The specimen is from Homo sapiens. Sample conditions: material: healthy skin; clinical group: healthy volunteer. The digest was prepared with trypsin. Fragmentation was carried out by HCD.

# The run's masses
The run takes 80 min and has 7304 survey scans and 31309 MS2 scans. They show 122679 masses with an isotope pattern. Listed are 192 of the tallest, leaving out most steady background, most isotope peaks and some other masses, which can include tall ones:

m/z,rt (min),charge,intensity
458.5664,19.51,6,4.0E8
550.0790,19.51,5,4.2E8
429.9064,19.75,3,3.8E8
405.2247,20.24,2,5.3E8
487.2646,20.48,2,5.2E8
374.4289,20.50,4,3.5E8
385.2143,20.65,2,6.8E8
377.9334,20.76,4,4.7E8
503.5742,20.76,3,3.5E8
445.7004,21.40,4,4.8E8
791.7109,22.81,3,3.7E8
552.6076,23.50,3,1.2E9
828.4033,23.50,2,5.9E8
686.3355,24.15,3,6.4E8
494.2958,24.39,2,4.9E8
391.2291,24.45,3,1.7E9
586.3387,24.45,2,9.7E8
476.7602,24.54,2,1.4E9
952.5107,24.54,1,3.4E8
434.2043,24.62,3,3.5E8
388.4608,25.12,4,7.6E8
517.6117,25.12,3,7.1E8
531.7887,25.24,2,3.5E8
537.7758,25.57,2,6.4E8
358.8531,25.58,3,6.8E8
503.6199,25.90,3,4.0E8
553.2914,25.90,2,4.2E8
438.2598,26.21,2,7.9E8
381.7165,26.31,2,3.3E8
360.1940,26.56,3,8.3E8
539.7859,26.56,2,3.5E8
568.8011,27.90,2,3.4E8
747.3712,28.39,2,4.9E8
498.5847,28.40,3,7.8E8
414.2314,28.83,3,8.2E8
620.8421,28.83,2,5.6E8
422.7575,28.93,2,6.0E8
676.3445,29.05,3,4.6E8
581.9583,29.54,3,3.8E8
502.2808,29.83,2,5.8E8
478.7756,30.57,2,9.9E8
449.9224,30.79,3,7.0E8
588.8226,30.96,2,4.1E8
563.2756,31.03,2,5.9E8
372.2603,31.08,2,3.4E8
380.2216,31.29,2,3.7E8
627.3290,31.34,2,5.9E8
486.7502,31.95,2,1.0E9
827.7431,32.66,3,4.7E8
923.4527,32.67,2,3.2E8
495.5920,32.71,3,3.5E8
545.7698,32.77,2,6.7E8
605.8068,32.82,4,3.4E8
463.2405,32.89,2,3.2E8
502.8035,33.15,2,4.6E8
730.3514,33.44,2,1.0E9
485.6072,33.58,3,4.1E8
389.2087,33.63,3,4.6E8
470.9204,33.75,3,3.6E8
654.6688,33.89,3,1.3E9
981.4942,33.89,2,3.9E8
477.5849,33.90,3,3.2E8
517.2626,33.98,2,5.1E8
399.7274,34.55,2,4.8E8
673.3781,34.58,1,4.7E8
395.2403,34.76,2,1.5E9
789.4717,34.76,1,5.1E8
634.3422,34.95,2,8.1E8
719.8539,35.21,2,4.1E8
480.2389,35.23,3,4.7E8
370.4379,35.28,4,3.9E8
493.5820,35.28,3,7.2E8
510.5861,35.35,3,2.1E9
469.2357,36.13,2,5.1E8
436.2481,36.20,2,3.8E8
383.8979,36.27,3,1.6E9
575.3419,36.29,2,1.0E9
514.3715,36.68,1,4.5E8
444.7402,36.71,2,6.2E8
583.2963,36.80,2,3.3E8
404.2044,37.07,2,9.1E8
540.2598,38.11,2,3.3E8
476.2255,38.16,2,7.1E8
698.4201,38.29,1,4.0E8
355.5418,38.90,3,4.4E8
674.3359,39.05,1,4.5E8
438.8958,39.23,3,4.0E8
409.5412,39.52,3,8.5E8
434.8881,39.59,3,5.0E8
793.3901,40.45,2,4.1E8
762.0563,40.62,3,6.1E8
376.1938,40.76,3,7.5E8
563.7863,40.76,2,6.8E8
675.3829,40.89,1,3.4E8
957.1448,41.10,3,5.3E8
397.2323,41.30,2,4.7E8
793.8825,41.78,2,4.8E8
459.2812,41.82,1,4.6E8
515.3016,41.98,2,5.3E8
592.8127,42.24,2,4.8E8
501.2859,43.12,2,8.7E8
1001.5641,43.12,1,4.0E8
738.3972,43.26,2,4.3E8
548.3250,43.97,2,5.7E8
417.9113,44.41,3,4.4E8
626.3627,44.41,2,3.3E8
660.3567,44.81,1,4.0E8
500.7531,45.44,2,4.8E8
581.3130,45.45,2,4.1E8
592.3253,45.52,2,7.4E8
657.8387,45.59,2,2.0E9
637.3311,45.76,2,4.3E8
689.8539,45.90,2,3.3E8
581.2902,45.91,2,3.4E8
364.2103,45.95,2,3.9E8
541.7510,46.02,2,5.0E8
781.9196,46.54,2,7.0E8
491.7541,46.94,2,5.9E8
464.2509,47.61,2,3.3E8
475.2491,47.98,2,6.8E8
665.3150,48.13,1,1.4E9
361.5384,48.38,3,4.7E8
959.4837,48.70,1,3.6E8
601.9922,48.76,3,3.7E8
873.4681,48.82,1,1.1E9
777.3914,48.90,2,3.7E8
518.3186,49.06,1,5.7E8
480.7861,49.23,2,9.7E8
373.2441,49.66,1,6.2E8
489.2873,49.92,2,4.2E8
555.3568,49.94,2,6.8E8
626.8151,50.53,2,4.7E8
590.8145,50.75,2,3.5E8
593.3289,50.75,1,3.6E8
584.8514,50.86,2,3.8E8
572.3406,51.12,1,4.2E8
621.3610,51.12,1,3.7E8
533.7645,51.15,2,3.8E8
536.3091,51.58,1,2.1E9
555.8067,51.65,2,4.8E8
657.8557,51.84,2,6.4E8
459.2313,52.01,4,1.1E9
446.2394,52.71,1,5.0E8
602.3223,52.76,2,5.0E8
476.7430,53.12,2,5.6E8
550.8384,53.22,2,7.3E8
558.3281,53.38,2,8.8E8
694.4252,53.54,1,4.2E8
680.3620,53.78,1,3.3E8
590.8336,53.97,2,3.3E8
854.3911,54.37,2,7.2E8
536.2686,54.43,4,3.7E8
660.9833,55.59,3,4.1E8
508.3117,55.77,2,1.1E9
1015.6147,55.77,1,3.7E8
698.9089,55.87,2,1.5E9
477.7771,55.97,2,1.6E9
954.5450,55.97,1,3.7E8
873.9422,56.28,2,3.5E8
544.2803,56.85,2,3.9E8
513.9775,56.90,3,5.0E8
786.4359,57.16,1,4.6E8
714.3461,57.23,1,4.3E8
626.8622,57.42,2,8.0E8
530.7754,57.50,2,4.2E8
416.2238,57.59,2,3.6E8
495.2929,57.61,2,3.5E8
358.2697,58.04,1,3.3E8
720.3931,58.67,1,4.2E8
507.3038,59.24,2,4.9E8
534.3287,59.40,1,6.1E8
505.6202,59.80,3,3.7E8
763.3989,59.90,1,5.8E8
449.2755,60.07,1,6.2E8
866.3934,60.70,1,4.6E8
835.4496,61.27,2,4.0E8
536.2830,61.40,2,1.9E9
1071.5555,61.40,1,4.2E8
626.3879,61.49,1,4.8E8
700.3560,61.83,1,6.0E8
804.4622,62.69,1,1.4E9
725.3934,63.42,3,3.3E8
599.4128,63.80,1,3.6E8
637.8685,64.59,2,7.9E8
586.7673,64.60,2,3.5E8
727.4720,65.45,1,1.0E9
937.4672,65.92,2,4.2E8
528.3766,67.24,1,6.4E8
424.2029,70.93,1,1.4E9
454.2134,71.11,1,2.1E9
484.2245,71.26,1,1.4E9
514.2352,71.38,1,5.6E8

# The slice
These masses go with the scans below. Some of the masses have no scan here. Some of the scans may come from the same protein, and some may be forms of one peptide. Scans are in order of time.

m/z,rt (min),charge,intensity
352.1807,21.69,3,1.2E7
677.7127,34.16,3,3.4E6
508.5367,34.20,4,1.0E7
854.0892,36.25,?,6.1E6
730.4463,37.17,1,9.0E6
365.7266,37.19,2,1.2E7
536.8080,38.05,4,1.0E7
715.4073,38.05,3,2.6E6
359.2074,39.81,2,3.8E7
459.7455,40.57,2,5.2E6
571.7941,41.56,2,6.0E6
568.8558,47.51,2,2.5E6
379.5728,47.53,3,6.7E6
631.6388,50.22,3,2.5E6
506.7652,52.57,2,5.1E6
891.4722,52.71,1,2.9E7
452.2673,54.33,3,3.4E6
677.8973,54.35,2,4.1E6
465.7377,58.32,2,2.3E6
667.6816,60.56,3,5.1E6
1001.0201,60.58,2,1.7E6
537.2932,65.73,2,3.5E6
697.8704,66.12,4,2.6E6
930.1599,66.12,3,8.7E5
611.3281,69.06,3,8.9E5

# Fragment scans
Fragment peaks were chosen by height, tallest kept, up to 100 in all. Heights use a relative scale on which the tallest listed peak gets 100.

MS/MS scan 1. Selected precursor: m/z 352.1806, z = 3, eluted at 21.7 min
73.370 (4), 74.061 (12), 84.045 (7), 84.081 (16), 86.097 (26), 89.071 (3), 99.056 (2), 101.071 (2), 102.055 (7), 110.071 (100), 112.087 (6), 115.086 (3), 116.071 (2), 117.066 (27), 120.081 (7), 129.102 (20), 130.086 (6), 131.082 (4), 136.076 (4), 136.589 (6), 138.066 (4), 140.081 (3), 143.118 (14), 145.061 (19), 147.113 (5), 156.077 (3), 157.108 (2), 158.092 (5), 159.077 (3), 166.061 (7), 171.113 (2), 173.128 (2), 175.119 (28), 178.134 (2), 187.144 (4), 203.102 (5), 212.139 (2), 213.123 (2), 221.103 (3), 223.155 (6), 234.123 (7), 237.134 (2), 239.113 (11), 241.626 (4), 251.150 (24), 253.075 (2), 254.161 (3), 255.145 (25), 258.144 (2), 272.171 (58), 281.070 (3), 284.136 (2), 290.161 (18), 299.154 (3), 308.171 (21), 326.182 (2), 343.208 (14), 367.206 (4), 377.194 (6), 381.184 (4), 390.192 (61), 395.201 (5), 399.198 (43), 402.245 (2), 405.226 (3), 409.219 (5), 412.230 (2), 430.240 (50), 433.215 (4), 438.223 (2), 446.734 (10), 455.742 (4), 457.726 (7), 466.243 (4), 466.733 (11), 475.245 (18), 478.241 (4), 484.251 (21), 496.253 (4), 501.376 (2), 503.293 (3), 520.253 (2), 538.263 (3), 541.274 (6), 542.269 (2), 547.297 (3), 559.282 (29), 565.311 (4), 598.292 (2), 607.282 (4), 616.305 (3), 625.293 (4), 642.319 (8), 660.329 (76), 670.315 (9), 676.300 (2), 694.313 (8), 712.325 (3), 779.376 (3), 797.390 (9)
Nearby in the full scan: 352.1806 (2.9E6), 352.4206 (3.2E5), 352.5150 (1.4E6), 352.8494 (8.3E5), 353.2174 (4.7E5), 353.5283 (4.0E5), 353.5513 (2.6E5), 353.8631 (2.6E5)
Possible sequences:
1. SGLHTESAPR - 99%
Source protein: Fatty acid synthase (FASN, P49327)
Peak labels: 74.061 immonium T; 84.045 immonium E-H2O; 86.097 immonium L/I; 102.055 immonium E; 110.071 immonium H; 112.087 immonium R-NH3; 117.066 a2; 131.082 int. SA-CO; 136.589 y2++; 143.118 int. GL-CO; 145.061 b2; 157.108 y1-H2O; 158.092 y1-NH3; 159.077 int. SA; 171.113 int. GL; 175.119 y1; 221.103 int. HT-H2O; 223.155 int. LH-CO; 239.113 int. HT; 251.150 int. LH; 254.161 y2-H2O; 255.145 y2-NH3; 258.144 b3; 272.171 y2; 308.171 int. GLH; 326.182 y3-NH3; 343.208 y3; 367.206 a4; 377.194 b4-H2O; 390.192 y7-H2O++; 395.201 b4; 399.198 y7++; 409.219 int. GLHT; 412.230 y4-H2O; 430.240 y4; 446.734 y8-H2O++; 455.742 y8++; 475.245 y9-H2O++; 478.241 b5-H2O; 484.251 y9++; 496.253 b5; 541.274 y5-H2O; 559.282 y5; 607.282 b6-H2O; 625.293 b6; 642.319 y6-H2O; 660.329 y6; 694.313 b7-H2O; 712.325 b7; 779.376 y7-H2O; 797.390 y7

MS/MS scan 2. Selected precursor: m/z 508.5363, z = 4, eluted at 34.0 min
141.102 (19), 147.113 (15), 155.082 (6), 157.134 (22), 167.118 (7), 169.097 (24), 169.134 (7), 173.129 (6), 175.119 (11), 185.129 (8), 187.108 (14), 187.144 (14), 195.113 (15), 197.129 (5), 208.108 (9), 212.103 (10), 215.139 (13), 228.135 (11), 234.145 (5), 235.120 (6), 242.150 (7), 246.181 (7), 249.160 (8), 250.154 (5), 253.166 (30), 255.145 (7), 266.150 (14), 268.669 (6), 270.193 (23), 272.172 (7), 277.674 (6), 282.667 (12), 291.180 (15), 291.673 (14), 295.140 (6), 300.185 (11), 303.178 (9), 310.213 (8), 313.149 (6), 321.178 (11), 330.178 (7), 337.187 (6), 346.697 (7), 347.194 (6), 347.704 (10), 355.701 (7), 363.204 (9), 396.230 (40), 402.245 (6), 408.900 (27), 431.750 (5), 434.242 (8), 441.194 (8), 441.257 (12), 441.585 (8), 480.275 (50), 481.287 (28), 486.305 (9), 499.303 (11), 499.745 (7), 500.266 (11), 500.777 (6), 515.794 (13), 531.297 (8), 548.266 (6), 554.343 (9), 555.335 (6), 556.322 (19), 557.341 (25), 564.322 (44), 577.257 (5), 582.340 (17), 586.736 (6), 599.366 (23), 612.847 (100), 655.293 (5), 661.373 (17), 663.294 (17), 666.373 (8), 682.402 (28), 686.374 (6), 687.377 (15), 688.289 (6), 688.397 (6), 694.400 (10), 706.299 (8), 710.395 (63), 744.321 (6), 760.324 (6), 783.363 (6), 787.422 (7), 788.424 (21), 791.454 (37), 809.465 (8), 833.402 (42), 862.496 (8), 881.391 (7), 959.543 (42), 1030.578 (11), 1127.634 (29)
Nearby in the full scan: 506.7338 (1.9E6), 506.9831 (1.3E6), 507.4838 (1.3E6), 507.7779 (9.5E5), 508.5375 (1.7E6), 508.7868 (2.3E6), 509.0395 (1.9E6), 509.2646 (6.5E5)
Possible sequences:
1. LRPNTQPPPAPAPHATLPR - 99%
Source protein: Fatty acid synthase (FASN, P49327)
Peak labels: 141.102 int. PA-CO; 167.118 int. PP-CO; 169.097 int. PA; 175.119 y1; 187.144 int. TL-CO; 195.113 int. PP; 197.129 int. TL-H2O; 212.103 int. PN; 215.139 int. TL; 235.120 int. PH; 253.166 b2-NH3; 255.145 y2-NH3; 266.150 int. PPA; 270.193 b2; 272.172 y2; 282.667 b5-H2O++; 291.673 b5++; 295.140 int. PNT-H2O; 313.149 int. PNT; 337.187 int. PAPA; 346.697 b6-H2O++; 347.704 y6++; 355.701 b6++; 363.204 int. PPPA; 396.230 y7++; 408.900 y12+++; 431.750 y8++; 434.242 int. PPAPA; 480.275 y9++; 481.287 b4; 486.305 y4; 515.794 y10++; 531.297 int. PPPAPA; 554.343 a5; 557.341 y5; 564.322 y11++; 582.340 b5; 612.847 y12++; 661.373 y13++; 682.402 a6; 694.400 y6; 710.395 b6; 791.454 y7; 862.496 y8; 959.543 y9; 1030.578 y10; 1127.634 y11

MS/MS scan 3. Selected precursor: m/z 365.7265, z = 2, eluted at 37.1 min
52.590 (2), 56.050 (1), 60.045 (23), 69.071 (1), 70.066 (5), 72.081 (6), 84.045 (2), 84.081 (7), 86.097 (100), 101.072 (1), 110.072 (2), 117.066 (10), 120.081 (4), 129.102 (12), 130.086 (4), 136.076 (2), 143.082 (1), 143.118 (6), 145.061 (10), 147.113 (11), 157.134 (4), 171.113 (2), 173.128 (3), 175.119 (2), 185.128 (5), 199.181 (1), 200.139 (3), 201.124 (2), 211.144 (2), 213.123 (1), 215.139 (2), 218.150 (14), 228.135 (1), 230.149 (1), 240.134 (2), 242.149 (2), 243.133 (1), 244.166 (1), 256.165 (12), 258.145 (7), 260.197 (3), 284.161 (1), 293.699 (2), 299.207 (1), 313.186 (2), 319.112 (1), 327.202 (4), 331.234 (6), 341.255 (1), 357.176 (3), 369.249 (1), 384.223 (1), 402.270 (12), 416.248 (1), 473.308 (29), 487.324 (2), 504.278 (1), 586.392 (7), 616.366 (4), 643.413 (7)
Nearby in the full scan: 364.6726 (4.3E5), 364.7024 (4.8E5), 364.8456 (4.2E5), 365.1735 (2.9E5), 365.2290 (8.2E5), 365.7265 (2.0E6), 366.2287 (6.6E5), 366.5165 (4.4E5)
Possible sequences:
1. SGLAALAK - 99%
Source protein: Fatty acid synthase (FASN, P49327)
Peak labels: 60.045 a1; 84.081 immonium K-NH3; 86.097 immonium L/I; 117.066 a2; 129.102 y1-H2O; 130.086 y1-NH3; 143.082 int. AA; 143.118 int. GL-CO; 145.061 b2; 147.113 y1; 157.134 int. LA-CO; 171.113 int. GL; 185.128 int. LA; 200.139 y2-H2O; 201.124 y2-NH3; 218.150 y2; 230.149 a3; 240.134 b3-H2O; 242.149 int. GLA; 256.165 int. LAA; 258.145 b3; 293.699 y6++; 313.186 int. GLAA; 327.202 int. AALA; 331.234 y3; 369.249 int. LAAL; 402.270 y4; 473.308 y5; 586.392 y6; 643.413 y7

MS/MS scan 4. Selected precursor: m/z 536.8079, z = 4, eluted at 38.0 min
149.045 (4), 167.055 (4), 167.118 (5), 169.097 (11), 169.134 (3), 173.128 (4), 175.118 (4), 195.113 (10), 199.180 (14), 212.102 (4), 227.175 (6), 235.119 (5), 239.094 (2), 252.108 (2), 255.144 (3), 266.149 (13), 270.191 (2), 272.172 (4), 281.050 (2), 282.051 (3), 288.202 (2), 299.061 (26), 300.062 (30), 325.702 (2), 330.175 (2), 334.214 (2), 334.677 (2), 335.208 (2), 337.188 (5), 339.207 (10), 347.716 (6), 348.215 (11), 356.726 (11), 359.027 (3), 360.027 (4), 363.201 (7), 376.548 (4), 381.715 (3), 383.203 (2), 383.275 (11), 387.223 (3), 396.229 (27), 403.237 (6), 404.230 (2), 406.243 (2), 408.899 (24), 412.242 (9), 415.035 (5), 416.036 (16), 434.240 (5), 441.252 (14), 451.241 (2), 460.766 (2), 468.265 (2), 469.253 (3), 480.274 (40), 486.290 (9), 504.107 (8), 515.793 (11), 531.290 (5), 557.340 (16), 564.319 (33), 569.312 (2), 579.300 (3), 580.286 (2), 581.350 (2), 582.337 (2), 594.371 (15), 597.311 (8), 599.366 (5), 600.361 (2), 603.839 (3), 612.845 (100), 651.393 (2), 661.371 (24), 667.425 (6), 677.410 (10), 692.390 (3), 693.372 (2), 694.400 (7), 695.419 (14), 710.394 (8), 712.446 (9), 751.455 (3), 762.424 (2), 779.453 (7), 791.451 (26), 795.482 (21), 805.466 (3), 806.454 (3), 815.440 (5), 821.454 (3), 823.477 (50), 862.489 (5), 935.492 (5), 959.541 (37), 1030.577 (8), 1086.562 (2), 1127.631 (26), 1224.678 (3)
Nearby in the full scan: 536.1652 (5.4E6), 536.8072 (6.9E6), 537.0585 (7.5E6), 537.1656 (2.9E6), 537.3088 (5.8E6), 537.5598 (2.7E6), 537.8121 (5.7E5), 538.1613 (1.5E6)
Relative to scan 2, this peptide measures about 113.09 Da heavier. Recurring here: scan 2's y9++, y10, y10++, y11, y11++, y12++, y12+++ and y13++. Shifted by that mass, divided by the ion's charge: that scan's b2 to 383.275 (b3 here), b4 to 594.371 (b5 here), b5 to 695.419 (b6 here), b5++ to 348.215 (b6++ here), b6 to 823.477 (b7 here).
Possible sequences:
1. ILRPNTQPPPAPAPHATLPR - 99%
Source protein: Fatty acid synthase (FASN, P49327)
Peak labels: 167.118 int. PP-CO; 169.097 int. PA; 175.118 y1; 195.113 int. PP; 199.180 a2; 212.102 int. PN; 227.175 b2; 235.119 int. PH; 255.144 y2-NH3; 266.149 int. PPA; 270.191 int. LR; 272.172 y2; 337.188 int. PAPA; 339.207 b6-H2O++; 348.215 b6++; 363.201 int. PPPA; 376.548 y11+++; 383.275 b3; 387.223 y7-H2O++; 396.229 y7++; 403.237 b7-H2O++; 408.899 y12+++; 412.242 b7++; 434.240 int. PPAPA; 441.252 y13+++; 460.766 b8++; 469.253 int. RPNT; 480.274 y9++; 515.793 y10++; 531.290 int. PPPAPA; 557.340 y5; 564.319 y11++; 594.371 b5; 603.839 y12-H2O++; 612.845 y12++; 661.371 y13++; 667.425 a6; 677.410 b6-H2O; 694.400 y6; 695.419 b6; 791.451 y7; 795.482 a7; 805.466 b7-H2O; 806.454 b7-NH3; 823.477 b7; 862.489 y8; 959.541 y9; 1030.577 y10; 1127.631 y11; 1224.678 y12

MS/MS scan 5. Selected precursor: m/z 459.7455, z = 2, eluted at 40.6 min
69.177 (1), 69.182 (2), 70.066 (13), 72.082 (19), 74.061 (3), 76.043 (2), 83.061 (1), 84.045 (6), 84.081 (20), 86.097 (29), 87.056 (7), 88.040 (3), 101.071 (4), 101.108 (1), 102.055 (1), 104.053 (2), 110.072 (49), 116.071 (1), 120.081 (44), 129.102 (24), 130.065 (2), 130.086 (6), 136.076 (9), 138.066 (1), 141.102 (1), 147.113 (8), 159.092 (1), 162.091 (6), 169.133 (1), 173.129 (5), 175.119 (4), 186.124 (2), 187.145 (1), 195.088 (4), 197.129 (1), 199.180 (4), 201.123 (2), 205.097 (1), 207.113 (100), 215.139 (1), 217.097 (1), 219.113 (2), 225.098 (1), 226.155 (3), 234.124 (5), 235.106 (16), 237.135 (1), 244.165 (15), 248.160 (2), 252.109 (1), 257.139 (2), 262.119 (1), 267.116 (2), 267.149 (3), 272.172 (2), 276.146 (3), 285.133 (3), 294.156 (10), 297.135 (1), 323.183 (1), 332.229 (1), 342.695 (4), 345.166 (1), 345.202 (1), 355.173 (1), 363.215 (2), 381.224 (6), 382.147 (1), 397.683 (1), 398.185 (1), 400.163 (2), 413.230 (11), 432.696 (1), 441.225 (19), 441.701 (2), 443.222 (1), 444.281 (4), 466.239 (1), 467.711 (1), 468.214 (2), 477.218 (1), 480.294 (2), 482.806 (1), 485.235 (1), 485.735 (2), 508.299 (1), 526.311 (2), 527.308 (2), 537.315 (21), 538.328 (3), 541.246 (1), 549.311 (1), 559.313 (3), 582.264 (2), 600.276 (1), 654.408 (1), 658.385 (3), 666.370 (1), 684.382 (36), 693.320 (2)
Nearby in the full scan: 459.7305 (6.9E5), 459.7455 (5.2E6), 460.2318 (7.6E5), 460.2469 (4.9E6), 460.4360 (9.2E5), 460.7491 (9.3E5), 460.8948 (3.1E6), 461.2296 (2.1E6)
Possible sequences:
1. SFFGVHPK - 99%
Source protein: Fatty acid synthase (FASN, P49327)
Peak labels: 70.066 immonium P; 72.082 immonium V; 84.081 immonium K-NH3; 101.108 immonium K; 110.072 immonium H; 120.081 immonium F; 129.102 y1-H2O; 130.086 y1-NH3; 147.113 y1; 205.097 int. FG; 207.113 a2; 217.097 b2-H2O; 226.155 y2-H2O; 235.106 b2; 237.135 int. VH; 244.165 y2; 294.156 int. GVH; 342.695 y6++; 363.215 y3-H2O; 381.224 y3; 441.225 int. FGVH; 480.294 y4; 537.315 y5; 684.382 y6

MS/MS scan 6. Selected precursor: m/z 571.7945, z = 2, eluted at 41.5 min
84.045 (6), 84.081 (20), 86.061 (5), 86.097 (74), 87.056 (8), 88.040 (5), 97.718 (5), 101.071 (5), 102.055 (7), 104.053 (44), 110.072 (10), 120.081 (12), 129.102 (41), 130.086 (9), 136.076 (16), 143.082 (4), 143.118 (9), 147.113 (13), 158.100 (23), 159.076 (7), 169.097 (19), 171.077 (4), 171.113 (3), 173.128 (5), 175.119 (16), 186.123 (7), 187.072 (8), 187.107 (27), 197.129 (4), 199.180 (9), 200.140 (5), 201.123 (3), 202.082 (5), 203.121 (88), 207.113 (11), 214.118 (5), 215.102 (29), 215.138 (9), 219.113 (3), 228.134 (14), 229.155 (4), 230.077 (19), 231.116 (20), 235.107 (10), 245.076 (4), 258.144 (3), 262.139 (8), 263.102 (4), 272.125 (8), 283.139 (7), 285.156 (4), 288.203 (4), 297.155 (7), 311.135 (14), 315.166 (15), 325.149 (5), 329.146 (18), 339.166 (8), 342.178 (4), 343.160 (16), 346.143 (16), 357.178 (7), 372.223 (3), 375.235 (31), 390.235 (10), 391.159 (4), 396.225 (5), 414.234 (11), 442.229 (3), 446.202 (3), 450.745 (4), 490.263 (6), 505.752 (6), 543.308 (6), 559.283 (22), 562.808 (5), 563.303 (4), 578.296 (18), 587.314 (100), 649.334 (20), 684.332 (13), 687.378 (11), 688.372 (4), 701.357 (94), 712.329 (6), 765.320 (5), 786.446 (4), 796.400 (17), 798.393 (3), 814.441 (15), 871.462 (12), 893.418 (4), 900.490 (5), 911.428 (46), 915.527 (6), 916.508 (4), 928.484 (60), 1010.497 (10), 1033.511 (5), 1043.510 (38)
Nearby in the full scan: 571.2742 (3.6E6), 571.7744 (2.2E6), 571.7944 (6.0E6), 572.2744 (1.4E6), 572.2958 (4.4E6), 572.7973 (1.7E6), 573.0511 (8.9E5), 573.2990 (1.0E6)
Possible sequences:
1. VDGGINPDSLR - 99%
Source protein: Fatty acid synthase (FASN, P49327)
Peak labels: 86.097 immonium L/I; 87.056 immonium N; 88.040 immonium D; 175.119 y1; 187.107 a2; 215.102 b2; 228.134 int. GGI; 230.077 int. DGG; 272.125 b3; 285.156 y5-H2O++; 288.203 y2; 311.135 b4-H2O; 329.146 b4; 342.178 y6-H2O++; 343.160 int. DGGI; 375.235 y3; 414.234 a5; 442.229 b5; 490.263 y4; 587.314 y5; 684.332 y6-NH3; 701.357 y6; 814.441 y7; 871.462 y8; 928.484 y9; 1043.510 y10

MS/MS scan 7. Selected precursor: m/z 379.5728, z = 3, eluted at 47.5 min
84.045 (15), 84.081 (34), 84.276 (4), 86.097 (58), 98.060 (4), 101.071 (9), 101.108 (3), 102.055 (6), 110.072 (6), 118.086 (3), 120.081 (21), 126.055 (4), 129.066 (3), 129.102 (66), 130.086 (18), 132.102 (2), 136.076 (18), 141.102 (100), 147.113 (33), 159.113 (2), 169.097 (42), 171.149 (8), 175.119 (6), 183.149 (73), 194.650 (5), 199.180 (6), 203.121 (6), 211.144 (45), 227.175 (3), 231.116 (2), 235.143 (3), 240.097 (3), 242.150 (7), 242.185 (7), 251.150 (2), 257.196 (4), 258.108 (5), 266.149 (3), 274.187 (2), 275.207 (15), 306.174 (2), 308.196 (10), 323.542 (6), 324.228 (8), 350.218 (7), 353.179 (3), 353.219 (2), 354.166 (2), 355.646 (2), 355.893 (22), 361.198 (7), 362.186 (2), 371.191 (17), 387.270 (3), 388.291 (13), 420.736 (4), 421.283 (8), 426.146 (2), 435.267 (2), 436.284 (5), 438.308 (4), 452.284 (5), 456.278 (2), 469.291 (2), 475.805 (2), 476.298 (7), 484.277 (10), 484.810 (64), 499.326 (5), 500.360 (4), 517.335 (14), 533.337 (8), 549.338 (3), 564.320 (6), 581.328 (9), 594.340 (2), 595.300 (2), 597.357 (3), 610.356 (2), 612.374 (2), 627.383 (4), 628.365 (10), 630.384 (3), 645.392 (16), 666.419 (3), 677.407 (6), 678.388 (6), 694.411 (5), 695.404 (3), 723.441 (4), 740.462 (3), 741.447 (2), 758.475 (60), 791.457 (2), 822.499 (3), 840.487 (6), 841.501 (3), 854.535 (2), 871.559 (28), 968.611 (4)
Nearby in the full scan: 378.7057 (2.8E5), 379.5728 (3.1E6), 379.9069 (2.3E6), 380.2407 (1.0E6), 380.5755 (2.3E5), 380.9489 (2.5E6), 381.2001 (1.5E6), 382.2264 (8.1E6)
Possible sequences:
1. APPLLQELKK - 99%
Source protein: Fatty acid synthase (FASN, P49327)
Peak labels: 84.045 immonium E-H2O; 84.081 immonium K-NH3; 86.097 immonium L/I; 101.071 immonium Q; 101.108 immonium K; 102.055 immonium E; 129.102 y1-H2O; 130.086 y1-NH3; 141.102 a2; 147.113 y1; 169.097 b2; 183.149 int. PL-CO; 194.650 y3++; 199.180 int. LL-CO; 211.144 int. PL; 227.175 int. LL; 240.097 int. QE-H2O; 242.150 int. LQ; 242.185 int. LK; 257.196 y2-H2O; 258.108 int. QE; 266.149 b3; 275.207 y2; 308.196 int. PPL; 323.542 y8+++; 324.228 int. PLL; 353.179 int. LQE-H2O; 355.893 y9+++; 371.191 int. LQE; 388.291 y3; 421.283 int. PPLL; 436.284 y7++; 452.284 int. PLLQ; 475.805 y8-H2O++; 476.298 y8-NH3++; 484.277 int. LLQE; 484.810 y8++; 499.326 y4-H2O; 517.335 y4; 533.337 y9++; 549.338 int. PPLLQ; 581.328 int. PLLQE; 627.383 y5-H2O; 628.365 y5-NH3; 645.392 y5; 694.411 int. PLLQEL; 740.462 y6-H2O; 741.447 y6-NH3; 758.475 y6; 854.535 y7-NH3; 871.559 y7; 968.611 y8

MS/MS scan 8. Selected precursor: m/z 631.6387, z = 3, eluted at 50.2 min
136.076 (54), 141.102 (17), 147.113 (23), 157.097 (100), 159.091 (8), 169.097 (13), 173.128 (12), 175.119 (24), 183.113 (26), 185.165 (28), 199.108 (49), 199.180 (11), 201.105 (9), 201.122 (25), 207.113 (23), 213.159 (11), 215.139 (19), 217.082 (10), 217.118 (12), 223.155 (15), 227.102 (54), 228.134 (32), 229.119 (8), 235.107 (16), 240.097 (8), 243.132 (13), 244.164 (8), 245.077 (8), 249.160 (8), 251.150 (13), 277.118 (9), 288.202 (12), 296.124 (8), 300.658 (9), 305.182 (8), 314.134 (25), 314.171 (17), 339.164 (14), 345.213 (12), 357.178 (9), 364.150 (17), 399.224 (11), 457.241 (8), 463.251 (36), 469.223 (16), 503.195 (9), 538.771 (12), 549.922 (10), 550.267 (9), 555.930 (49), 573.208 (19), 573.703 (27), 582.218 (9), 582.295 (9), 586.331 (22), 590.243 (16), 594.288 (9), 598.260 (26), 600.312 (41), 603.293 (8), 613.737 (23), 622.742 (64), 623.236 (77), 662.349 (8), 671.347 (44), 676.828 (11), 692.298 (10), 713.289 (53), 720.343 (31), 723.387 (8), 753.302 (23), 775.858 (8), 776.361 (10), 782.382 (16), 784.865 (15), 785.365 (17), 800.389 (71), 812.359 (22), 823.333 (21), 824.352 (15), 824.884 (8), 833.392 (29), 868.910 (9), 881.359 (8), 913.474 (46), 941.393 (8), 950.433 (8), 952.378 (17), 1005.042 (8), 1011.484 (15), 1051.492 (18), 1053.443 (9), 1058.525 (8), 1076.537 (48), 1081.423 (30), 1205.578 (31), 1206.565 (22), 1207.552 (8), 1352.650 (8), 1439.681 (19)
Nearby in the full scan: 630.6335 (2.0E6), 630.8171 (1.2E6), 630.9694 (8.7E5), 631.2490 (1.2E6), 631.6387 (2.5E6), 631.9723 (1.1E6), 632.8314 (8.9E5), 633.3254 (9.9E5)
Possible sequences:
1. GVAPESFEYIEAHGTGTK - 99%
Source protein: Fatty acid synthase (FASN, P49327)
Peak labels: 136.076 immonium Y; 147.113 y1; 157.097 b2; 228.134 b3; 296.124 int. PES-H2O; 300.658 y6++; 305.182 y3; 314.134 int. PES; 314.171 int. IEA; 364.150 int. ESF; 457.241 y9++; 463.251 y5; 538.771 y10++; 555.930 y15+++; 582.295 y6-H2O; 590.243 int. PESFE; 594.288 y11-H2O++; 600.312 y6; 603.293 y11++; 671.347 y7; 676.828 y12++; 720.343 y13++; 775.858 y14-H2O++; 776.361 y14-H2O++ isotope; 782.382 y8-H2O; 784.865 y14++; 785.365 y14++ isotope; 800.389 y8; 824.884 y15-NH3++; 833.392 y15++; 868.910 y16++; 913.474 y9; 1058.525 y10-H2O; 1076.537 y10; 1205.578 y11; 1352.650 y12; 1439.681 y13

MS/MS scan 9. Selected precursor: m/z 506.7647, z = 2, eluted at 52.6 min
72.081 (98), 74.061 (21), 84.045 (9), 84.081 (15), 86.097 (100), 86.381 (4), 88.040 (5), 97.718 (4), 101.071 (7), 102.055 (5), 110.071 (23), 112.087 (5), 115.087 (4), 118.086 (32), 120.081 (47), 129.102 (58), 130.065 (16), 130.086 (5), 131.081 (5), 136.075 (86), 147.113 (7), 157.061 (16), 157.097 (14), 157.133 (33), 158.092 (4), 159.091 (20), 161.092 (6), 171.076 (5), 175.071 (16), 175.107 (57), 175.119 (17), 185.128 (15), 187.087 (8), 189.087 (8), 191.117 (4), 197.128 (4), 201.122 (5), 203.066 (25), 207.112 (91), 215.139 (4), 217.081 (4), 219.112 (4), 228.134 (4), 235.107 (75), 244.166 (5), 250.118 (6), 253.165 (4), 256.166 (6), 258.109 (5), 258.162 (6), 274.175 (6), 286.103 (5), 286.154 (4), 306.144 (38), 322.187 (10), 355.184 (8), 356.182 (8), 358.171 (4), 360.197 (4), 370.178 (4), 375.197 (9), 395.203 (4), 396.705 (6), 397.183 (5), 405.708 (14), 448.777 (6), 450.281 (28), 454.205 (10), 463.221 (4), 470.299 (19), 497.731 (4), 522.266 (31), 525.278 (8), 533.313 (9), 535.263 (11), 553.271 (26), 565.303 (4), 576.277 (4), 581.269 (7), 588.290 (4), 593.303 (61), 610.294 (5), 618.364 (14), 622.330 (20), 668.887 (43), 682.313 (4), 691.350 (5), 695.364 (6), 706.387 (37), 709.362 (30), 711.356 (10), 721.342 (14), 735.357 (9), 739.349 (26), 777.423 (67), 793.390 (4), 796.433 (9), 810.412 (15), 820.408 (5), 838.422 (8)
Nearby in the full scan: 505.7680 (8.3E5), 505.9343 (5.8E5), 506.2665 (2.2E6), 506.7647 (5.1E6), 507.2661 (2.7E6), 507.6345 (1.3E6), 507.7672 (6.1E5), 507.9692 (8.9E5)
Possible sequences:
1. GTHTGVWVGV - 85%
2. anything else - 15%
Source protein: Fatty acid synthase (FASN, P49327)
Peak labels: 72.081 immonium V; 74.061 immonium T; 110.071 immonium H; 118.086 y1; 131.081 a2; 157.097 y2-H2O; 159.091 immonium W; 175.107 y2; 256.166 y3-H2O; 274.175 y3; 370.178 b7++; 395.203 int. HTGV; 397.183 b4; 454.205 b5; 525.278 a6; 535.263 b6-H2O; 553.271 b6; 711.356 a7; 721.342 b7-H2O; 739.349 b7; 820.408 b8-H2O; 838.422 b8

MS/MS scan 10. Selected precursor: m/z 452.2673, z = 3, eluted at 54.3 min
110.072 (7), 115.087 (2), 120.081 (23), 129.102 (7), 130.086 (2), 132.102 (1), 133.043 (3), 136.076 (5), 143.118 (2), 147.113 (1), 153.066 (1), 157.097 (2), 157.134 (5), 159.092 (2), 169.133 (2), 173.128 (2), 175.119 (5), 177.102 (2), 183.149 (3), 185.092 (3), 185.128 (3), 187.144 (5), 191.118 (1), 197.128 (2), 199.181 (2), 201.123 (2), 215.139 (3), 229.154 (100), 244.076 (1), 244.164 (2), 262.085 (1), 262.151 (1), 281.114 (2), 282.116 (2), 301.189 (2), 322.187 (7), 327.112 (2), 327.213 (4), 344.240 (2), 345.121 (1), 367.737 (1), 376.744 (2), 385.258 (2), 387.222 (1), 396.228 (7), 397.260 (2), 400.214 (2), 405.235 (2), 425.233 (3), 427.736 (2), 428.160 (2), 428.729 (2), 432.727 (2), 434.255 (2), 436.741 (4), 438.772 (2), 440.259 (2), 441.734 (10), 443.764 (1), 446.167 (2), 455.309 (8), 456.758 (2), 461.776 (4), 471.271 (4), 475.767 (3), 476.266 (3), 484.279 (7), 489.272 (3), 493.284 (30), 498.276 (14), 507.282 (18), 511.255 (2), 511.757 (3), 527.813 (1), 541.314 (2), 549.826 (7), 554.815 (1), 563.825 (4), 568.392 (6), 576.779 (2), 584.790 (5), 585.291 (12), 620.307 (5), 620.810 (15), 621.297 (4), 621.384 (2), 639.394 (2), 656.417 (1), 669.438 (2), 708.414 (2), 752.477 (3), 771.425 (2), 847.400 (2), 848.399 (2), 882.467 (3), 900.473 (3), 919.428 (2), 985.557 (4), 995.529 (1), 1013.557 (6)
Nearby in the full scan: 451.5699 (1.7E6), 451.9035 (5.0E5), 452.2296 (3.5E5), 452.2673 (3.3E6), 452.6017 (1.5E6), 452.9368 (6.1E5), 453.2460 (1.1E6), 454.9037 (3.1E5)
Possible sequences:
1. RGLKPSC[Carbamidomethyl]TIIPL - 99%
Source protein: Fatty acid synthase (FASN, P49327)
Peak labels: 132.102 y1; 133.043 immonium C(cam); 229.154 y2; 327.112 int. PSC[Carbamidomethyl]-H2O; 327.213 b3; 345.121 int. PSC[Carbamidomethyl]; 400.214 b7++; 441.734 b8-H2O++; 446.167 int. PSC[Carbamidomethyl]T; 455.309 b4; 498.276 b9-H2O++; 507.282 b9++; 554.815 b10-H2O++; 563.825 b10++; 621.384 b6-H2O; 639.394 b6; 882.467 b8-H2O; 900.473 b8; 985.557 a9; 1013.557 b9

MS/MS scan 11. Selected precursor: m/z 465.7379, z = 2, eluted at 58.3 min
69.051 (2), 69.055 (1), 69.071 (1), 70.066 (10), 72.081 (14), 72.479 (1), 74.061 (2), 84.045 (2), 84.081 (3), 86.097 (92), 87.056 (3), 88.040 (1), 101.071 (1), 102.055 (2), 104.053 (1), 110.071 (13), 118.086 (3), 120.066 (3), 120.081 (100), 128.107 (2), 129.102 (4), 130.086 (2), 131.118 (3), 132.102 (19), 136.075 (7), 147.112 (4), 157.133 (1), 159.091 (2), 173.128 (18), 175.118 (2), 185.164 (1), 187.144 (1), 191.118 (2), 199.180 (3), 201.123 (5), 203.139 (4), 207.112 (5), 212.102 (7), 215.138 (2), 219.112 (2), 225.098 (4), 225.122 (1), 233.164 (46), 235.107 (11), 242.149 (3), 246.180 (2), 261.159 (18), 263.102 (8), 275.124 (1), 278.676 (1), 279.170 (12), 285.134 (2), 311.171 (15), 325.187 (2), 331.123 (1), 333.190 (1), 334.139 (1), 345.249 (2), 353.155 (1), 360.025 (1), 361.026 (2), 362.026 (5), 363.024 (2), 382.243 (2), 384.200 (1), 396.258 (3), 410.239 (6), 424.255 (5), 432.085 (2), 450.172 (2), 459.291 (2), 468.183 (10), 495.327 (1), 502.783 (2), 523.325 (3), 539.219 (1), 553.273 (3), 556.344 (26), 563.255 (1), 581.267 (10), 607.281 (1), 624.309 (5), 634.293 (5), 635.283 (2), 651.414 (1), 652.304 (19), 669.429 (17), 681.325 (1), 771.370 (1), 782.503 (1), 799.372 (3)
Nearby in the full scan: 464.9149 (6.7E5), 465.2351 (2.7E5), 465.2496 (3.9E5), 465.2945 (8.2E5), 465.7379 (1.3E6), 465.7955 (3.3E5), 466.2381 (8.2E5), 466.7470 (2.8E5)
Possible sequences:
1. HSQDLAFL - 98%
Source protein: Fatty acid synthase (FASN, P49327)
Peak labels: 84.045 immonium Q-NH3; 86.097 immonium L/I; 88.040 immonium D; 101.071 immonium Q; 110.071 immonium H; 120.081 immonium F; 132.102 y1; 191.118 int. AF-CO; 219.112 int. AF; 225.098 b2; 261.159 y2-H2O; 279.170 y2; 331.123 int. SQD; 353.155 b3; 450.172 b4-H2O; 468.183 b4; 553.273 a5; 563.255 b5-H2O; 581.267 b5; 624.309 a6; 634.293 b6-H2O; 635.283 b6-NH3; 652.304 b6; 799.372 b7

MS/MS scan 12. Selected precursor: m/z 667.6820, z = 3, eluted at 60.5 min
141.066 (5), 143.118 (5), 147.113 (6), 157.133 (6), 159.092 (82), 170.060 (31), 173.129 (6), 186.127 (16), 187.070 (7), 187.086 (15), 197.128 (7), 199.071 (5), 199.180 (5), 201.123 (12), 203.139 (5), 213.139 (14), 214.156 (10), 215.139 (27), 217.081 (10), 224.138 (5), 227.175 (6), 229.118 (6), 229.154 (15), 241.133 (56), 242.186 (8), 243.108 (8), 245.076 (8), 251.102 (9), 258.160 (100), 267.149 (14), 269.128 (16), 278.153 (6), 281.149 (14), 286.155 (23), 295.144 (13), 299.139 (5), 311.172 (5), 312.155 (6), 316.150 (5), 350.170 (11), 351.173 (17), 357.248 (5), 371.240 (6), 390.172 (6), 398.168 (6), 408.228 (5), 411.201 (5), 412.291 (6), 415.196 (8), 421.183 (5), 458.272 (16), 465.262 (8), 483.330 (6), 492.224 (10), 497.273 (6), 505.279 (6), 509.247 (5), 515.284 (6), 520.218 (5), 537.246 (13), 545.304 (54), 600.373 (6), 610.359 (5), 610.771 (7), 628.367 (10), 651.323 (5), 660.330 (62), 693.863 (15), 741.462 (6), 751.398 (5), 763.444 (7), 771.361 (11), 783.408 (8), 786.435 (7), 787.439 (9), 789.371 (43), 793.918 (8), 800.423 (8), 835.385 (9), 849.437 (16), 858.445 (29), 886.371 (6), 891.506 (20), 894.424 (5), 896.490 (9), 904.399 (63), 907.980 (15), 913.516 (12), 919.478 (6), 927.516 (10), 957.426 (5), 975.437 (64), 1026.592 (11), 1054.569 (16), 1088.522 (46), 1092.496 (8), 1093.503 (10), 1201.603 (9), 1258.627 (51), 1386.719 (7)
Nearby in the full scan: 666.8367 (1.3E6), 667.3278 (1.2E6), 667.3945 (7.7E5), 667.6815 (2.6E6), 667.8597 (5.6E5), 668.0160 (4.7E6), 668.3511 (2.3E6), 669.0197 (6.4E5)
Possible sequences:
1. WVESLKGILADEDSSRPV - 99%
Source protein: Fatty acid synthase (FASN, P49327)
Peak labels: 159.092 immonium W; 173.129 int. SL-CO; 187.070 int. AD; 197.128 y2-H2O; 199.071 int. ES-H2O; 199.180 int. IL-CO; 201.123 int. SL; 215.139 y2; 217.081 int. ES; 227.175 int. IL; 229.118 int. VE; 242.186 int. LK; 245.076 int. DE; 258.160 a2; 286.155 b2; 316.150 int. VES; 371.240 y3; 412.291 int. LKGI; 415.196 b3; 458.272 y4; 545.304 y5; 660.330 y6; 693.863 y13++; 771.361 y7-H2O; 783.408 b7-NH3; 789.371 y7; 793.918 y15++; 800.423 b7; 849.437 y16-H2O++; 858.445 y16++; 896.490 b8-NH3; 904.399 y8; 907.980 y17++; 913.516 b8; 957.426 y9-H2O; 975.437 y9; 1026.592 b9; 1088.522 y10; 1201.603 y11; 1258.627 y12; 1386.719 y13

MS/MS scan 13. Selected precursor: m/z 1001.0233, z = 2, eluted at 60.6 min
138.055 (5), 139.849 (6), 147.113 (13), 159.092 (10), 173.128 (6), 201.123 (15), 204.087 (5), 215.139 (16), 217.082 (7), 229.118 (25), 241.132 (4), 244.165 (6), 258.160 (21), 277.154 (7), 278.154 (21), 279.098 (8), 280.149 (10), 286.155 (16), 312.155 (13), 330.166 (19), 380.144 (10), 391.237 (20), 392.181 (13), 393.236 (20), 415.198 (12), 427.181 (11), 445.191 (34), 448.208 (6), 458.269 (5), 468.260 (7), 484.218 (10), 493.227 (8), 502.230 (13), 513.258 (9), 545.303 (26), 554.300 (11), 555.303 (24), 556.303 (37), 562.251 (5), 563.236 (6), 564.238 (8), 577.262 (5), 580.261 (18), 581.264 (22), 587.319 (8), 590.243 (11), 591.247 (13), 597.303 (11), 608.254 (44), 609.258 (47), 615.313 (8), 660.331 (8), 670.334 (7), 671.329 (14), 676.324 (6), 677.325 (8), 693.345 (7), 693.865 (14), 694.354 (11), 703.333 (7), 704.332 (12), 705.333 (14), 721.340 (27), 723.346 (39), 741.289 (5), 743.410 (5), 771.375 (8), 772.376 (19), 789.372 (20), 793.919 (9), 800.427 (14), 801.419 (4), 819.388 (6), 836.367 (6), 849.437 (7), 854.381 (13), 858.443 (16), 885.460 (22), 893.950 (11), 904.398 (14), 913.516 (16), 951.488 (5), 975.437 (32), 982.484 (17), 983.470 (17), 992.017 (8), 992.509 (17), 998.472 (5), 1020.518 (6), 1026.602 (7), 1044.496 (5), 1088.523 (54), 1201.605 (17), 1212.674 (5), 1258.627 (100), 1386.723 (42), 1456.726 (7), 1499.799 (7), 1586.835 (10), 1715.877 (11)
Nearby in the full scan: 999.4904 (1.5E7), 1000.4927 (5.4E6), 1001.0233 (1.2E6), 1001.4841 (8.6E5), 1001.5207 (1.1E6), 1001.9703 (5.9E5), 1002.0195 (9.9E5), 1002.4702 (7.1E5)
Same neutral mass as scan 12, in a different charge state and at about the same time. Recurring here: that scan's y9, y10, y11, y12, y13, y13++, y15++ and y16++.
Possible sequences:
1. WVESLKGILADEDSSRPV - 95%
Source protein: Fatty acid synthase (FASN, P49327)
Peak labels: 159.092 immonium W; 173.128 int. SL-CO; 201.123 int. SL; 215.139 y2; 217.082 int. ES; 229.118 int. VE; 258.160 a2; 286.155 b2; 312.155 int. ESL-H2O; 330.166 int. ESL; 415.198 b3; 458.269 y4; 484.218 b4-H2O; 502.230 b4; 545.303 y5; 587.319 a5; 597.303 b5-H2O; 615.313 b5; 660.331 y6; 693.865 y13++; 743.410 b6; 789.372 y7; 793.919 y15++; 800.427 b7; 849.437 y16-H2O++; 858.443 y16++; 893.950 b16++; 904.398 y8; 913.516 b8; 975.437 y9; 992.017 p-H2O++; 992.509 p-NH3++; 1026.602 b9; 1088.523 y10; 1201.605 y11; 1258.627 y12; 1386.723 y13; 1456.726 b13; 1499.799 y14; 1586.835 y15; 1715.877 y16

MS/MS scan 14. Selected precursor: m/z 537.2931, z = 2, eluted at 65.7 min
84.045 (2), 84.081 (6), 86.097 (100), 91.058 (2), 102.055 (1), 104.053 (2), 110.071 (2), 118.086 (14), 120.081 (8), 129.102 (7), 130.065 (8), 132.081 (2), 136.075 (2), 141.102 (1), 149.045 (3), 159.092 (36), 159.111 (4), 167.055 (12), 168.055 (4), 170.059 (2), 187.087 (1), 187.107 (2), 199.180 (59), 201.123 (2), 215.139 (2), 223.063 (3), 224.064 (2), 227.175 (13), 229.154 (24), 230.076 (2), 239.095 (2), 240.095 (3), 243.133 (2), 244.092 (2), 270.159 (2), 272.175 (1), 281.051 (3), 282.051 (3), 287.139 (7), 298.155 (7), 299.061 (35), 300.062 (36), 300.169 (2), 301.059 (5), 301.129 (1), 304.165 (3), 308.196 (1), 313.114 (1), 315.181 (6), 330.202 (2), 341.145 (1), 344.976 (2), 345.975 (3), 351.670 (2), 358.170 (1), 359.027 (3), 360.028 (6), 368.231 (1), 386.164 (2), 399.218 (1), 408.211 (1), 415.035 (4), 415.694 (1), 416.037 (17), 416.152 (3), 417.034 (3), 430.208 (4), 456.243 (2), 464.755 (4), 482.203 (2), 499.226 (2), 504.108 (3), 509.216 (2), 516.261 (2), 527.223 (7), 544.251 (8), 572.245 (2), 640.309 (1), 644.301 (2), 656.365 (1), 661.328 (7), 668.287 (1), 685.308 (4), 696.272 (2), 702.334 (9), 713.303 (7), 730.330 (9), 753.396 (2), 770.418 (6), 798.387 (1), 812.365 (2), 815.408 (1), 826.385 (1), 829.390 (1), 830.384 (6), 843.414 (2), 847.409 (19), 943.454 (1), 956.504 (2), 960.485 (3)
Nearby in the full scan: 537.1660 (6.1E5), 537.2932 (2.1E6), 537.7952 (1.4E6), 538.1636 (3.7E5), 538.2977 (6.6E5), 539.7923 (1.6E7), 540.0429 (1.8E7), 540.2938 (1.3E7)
Possible sequences:
1. LLWKDNWV - 99%
Source protein: Fatty acid synthase (FASN, P49327)
Peak labels: 84.081 immonium K-NH3; 86.097 immonium L/I; 118.086 y1; 159.092 immonium W; 199.180 a2; 227.175 b2; 230.076 int. DN; 272.175 int. LW-CO; 300.169 int. LW; 301.129 int. NW; 304.165 y2; 315.181 int. WK; 358.170 int. KDN; 415.694 y6-NH3++; 430.208 int. WKD; 544.251 int. WKDN; 644.301 y5-NH3; 661.328 y5; 753.396 b6-NH3; 770.418 b6; 829.390 y6-H2O; 830.384 y6-NH3; 847.409 y6; 943.454 y7-NH3; 956.504 b7; 960.485 y7

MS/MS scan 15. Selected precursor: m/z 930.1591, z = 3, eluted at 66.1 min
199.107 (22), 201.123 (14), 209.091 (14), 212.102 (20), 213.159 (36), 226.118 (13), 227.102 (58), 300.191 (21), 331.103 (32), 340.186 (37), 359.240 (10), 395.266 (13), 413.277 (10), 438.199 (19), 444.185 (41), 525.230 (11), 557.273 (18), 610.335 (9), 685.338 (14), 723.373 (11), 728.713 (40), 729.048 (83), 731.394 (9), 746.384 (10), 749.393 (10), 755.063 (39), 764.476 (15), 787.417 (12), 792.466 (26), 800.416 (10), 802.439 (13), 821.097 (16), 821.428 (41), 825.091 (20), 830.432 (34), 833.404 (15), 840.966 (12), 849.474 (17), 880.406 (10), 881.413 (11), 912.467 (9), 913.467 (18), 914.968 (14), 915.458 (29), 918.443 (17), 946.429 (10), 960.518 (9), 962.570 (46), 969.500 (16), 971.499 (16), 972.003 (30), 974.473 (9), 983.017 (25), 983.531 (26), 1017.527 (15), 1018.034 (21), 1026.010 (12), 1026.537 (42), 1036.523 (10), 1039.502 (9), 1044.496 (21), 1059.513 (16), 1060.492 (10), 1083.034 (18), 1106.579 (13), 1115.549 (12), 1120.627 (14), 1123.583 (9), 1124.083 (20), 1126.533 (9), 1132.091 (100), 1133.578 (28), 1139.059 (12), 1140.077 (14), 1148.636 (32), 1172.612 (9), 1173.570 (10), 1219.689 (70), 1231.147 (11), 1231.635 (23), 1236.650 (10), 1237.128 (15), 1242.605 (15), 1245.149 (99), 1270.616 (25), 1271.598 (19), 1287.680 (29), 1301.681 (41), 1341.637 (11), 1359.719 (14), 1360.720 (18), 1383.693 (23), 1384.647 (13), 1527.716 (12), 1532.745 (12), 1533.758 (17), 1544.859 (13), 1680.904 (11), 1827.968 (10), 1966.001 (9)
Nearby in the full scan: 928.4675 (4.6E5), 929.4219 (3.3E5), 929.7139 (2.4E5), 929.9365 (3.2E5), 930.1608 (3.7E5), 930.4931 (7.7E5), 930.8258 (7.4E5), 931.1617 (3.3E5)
Possible sequences:
1. VLLSLEHGLWAPNLHFHSPNPEIPA - 99%
Source protein: Fatty acid synthase (FASN, P49327)
Peak labels: 213.159 b2; 300.191 y3; 340.186 int. PEI; 395.266 b4-H2O; 413.277 b4; 438.199 int. PNPE; 610.335 b11++; 792.466 b7; 840.966 b15++; 849.474 b8; 962.570 b9; 983.017 b17++; 1017.527 b18-H2O++; 1018.034 b18-NH3++; 1026.537 b18++; 1123.583 b20-NH3++; 1124.083 b20-NH3++ isotope; 1132.091 b20++; 1148.636 b10; 1219.689 b11; 1236.650 b22-NH3++; 1245.149 b22++; 1301.681 b23++; 1341.637 y12-NH3; 1680.904 b15; 1827.968 b16

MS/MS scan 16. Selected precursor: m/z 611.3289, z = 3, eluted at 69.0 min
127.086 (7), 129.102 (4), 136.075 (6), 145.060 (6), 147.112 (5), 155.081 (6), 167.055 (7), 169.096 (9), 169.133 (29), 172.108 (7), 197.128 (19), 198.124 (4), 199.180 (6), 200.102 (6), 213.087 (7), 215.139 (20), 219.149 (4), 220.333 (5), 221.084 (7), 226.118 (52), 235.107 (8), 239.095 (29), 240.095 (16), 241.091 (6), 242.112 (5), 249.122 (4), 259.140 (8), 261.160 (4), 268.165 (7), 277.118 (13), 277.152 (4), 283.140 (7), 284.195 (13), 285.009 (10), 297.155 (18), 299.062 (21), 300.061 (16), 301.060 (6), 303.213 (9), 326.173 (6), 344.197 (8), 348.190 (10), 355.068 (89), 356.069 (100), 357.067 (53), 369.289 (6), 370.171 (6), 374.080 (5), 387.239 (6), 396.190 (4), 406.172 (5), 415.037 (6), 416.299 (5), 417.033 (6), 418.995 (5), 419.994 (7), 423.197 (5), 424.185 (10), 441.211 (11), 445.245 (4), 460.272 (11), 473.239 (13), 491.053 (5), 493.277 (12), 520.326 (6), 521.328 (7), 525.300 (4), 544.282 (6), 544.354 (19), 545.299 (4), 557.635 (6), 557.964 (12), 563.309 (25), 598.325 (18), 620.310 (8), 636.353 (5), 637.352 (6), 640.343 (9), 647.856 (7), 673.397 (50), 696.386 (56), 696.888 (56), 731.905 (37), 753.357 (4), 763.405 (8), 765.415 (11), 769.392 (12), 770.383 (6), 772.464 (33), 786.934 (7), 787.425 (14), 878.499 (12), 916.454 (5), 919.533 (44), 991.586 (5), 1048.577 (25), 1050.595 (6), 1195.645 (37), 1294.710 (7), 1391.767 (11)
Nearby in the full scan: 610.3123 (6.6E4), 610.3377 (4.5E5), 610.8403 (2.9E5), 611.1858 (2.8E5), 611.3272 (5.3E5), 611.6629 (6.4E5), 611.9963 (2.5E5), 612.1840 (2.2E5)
Possible sequences:
1. SGPQAPVFEFVEQLRK - 99%
Source protein: Fatty acid synthase (FASN, P49327)
Peak labels: 129.102 y1-H2O; 145.060 b2; 147.112 y1; 242.112 b3; 268.165 int. APV; 283.140 int. GPQ; 297.155 int. PQA; 303.213 y2; 344.197 int. PVF; 370.171 b4; 416.299 y3; 423.197 b5-H2O; 424.185 b5-NH3; 441.211 b5; 460.272 y7++; 473.239 int. PVFE; 493.277 int. PQAPV; 544.354 y4; 563.309 y14+++; 598.325 y9++; 620.310 int. PVFEF; 640.343 int. PQAPVF; 647.856 y10++; 673.397 y5; 696.386 y11++; 696.888 y11++ isotope; 731.905 y12++; 772.464 y6; 786.934 y13-H2O++; 787.425 y13-NH3++; 919.533 y7; 1048.577 y8; 1195.645 y9; 1294.710 y10; 1391.767 y11

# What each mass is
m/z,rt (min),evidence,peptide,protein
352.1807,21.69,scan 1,SGLHTESAPR,FASN
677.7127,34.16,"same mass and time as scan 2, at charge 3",LRPNTQPPPAPAPHATLPR,FASN
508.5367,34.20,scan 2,LRPNTQPPPAPAPHATLPR,FASN
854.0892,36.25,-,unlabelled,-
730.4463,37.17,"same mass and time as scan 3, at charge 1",SGLAALAK,FASN
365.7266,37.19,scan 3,SGLAALAK,FASN
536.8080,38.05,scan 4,ILRPNTQPPPAPAPHATLPR,FASN
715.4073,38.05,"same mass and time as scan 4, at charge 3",ILRPNTQPPPAPAPHATLPR,FASN
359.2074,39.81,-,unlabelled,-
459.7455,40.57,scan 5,SFFGVHPK,FASN
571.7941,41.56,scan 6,VDGGINPDSLR,FASN
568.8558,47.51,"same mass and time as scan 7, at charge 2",APPLLQELKK,FASN
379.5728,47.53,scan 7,APPLLQELKK,FASN
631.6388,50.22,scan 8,GVAPESFEYIEAHGTGTK,FASN
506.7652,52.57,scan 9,GTHTGVWVGV,FASN
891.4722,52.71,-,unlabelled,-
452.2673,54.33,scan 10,RGLKPSC[Carbamidomethyl]TIIPL,FASN
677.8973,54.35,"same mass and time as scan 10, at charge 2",RGLKPSC[Carbamidomethyl]TIIPL,FASN
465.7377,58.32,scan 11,HSQDLAFL,FASN
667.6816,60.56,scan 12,WVESLKGILADEDSSRPV,FASN
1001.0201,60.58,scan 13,WVESLKGILADEDSSRPV,FASN
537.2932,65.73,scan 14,LLWKDNWV,FASN
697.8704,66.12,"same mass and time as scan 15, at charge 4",VLLSLEHGLWAPNLHFHSPNPEIPA,FASN
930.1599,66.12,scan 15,VLLSLEHGLWAPNLHFHSPNPEIPA,FASN
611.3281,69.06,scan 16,SGPQAPVFEFVEQLRK,FASN

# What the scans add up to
- Scans 1, 2, 3, 4, 5, 6, 7, 8, 9, 10, 11, 12, 13, 14, 15 and 16: 15 peptides of Fatty acid synthase (FASN, P49327). These scans cover residues 63-70, 91-111, 281-298, 336-368, 403-422, 444-451, 652-667, 691-700, 773-784, 1020-1027, 1095-1104 and 1424-1441 of its 2511 residues.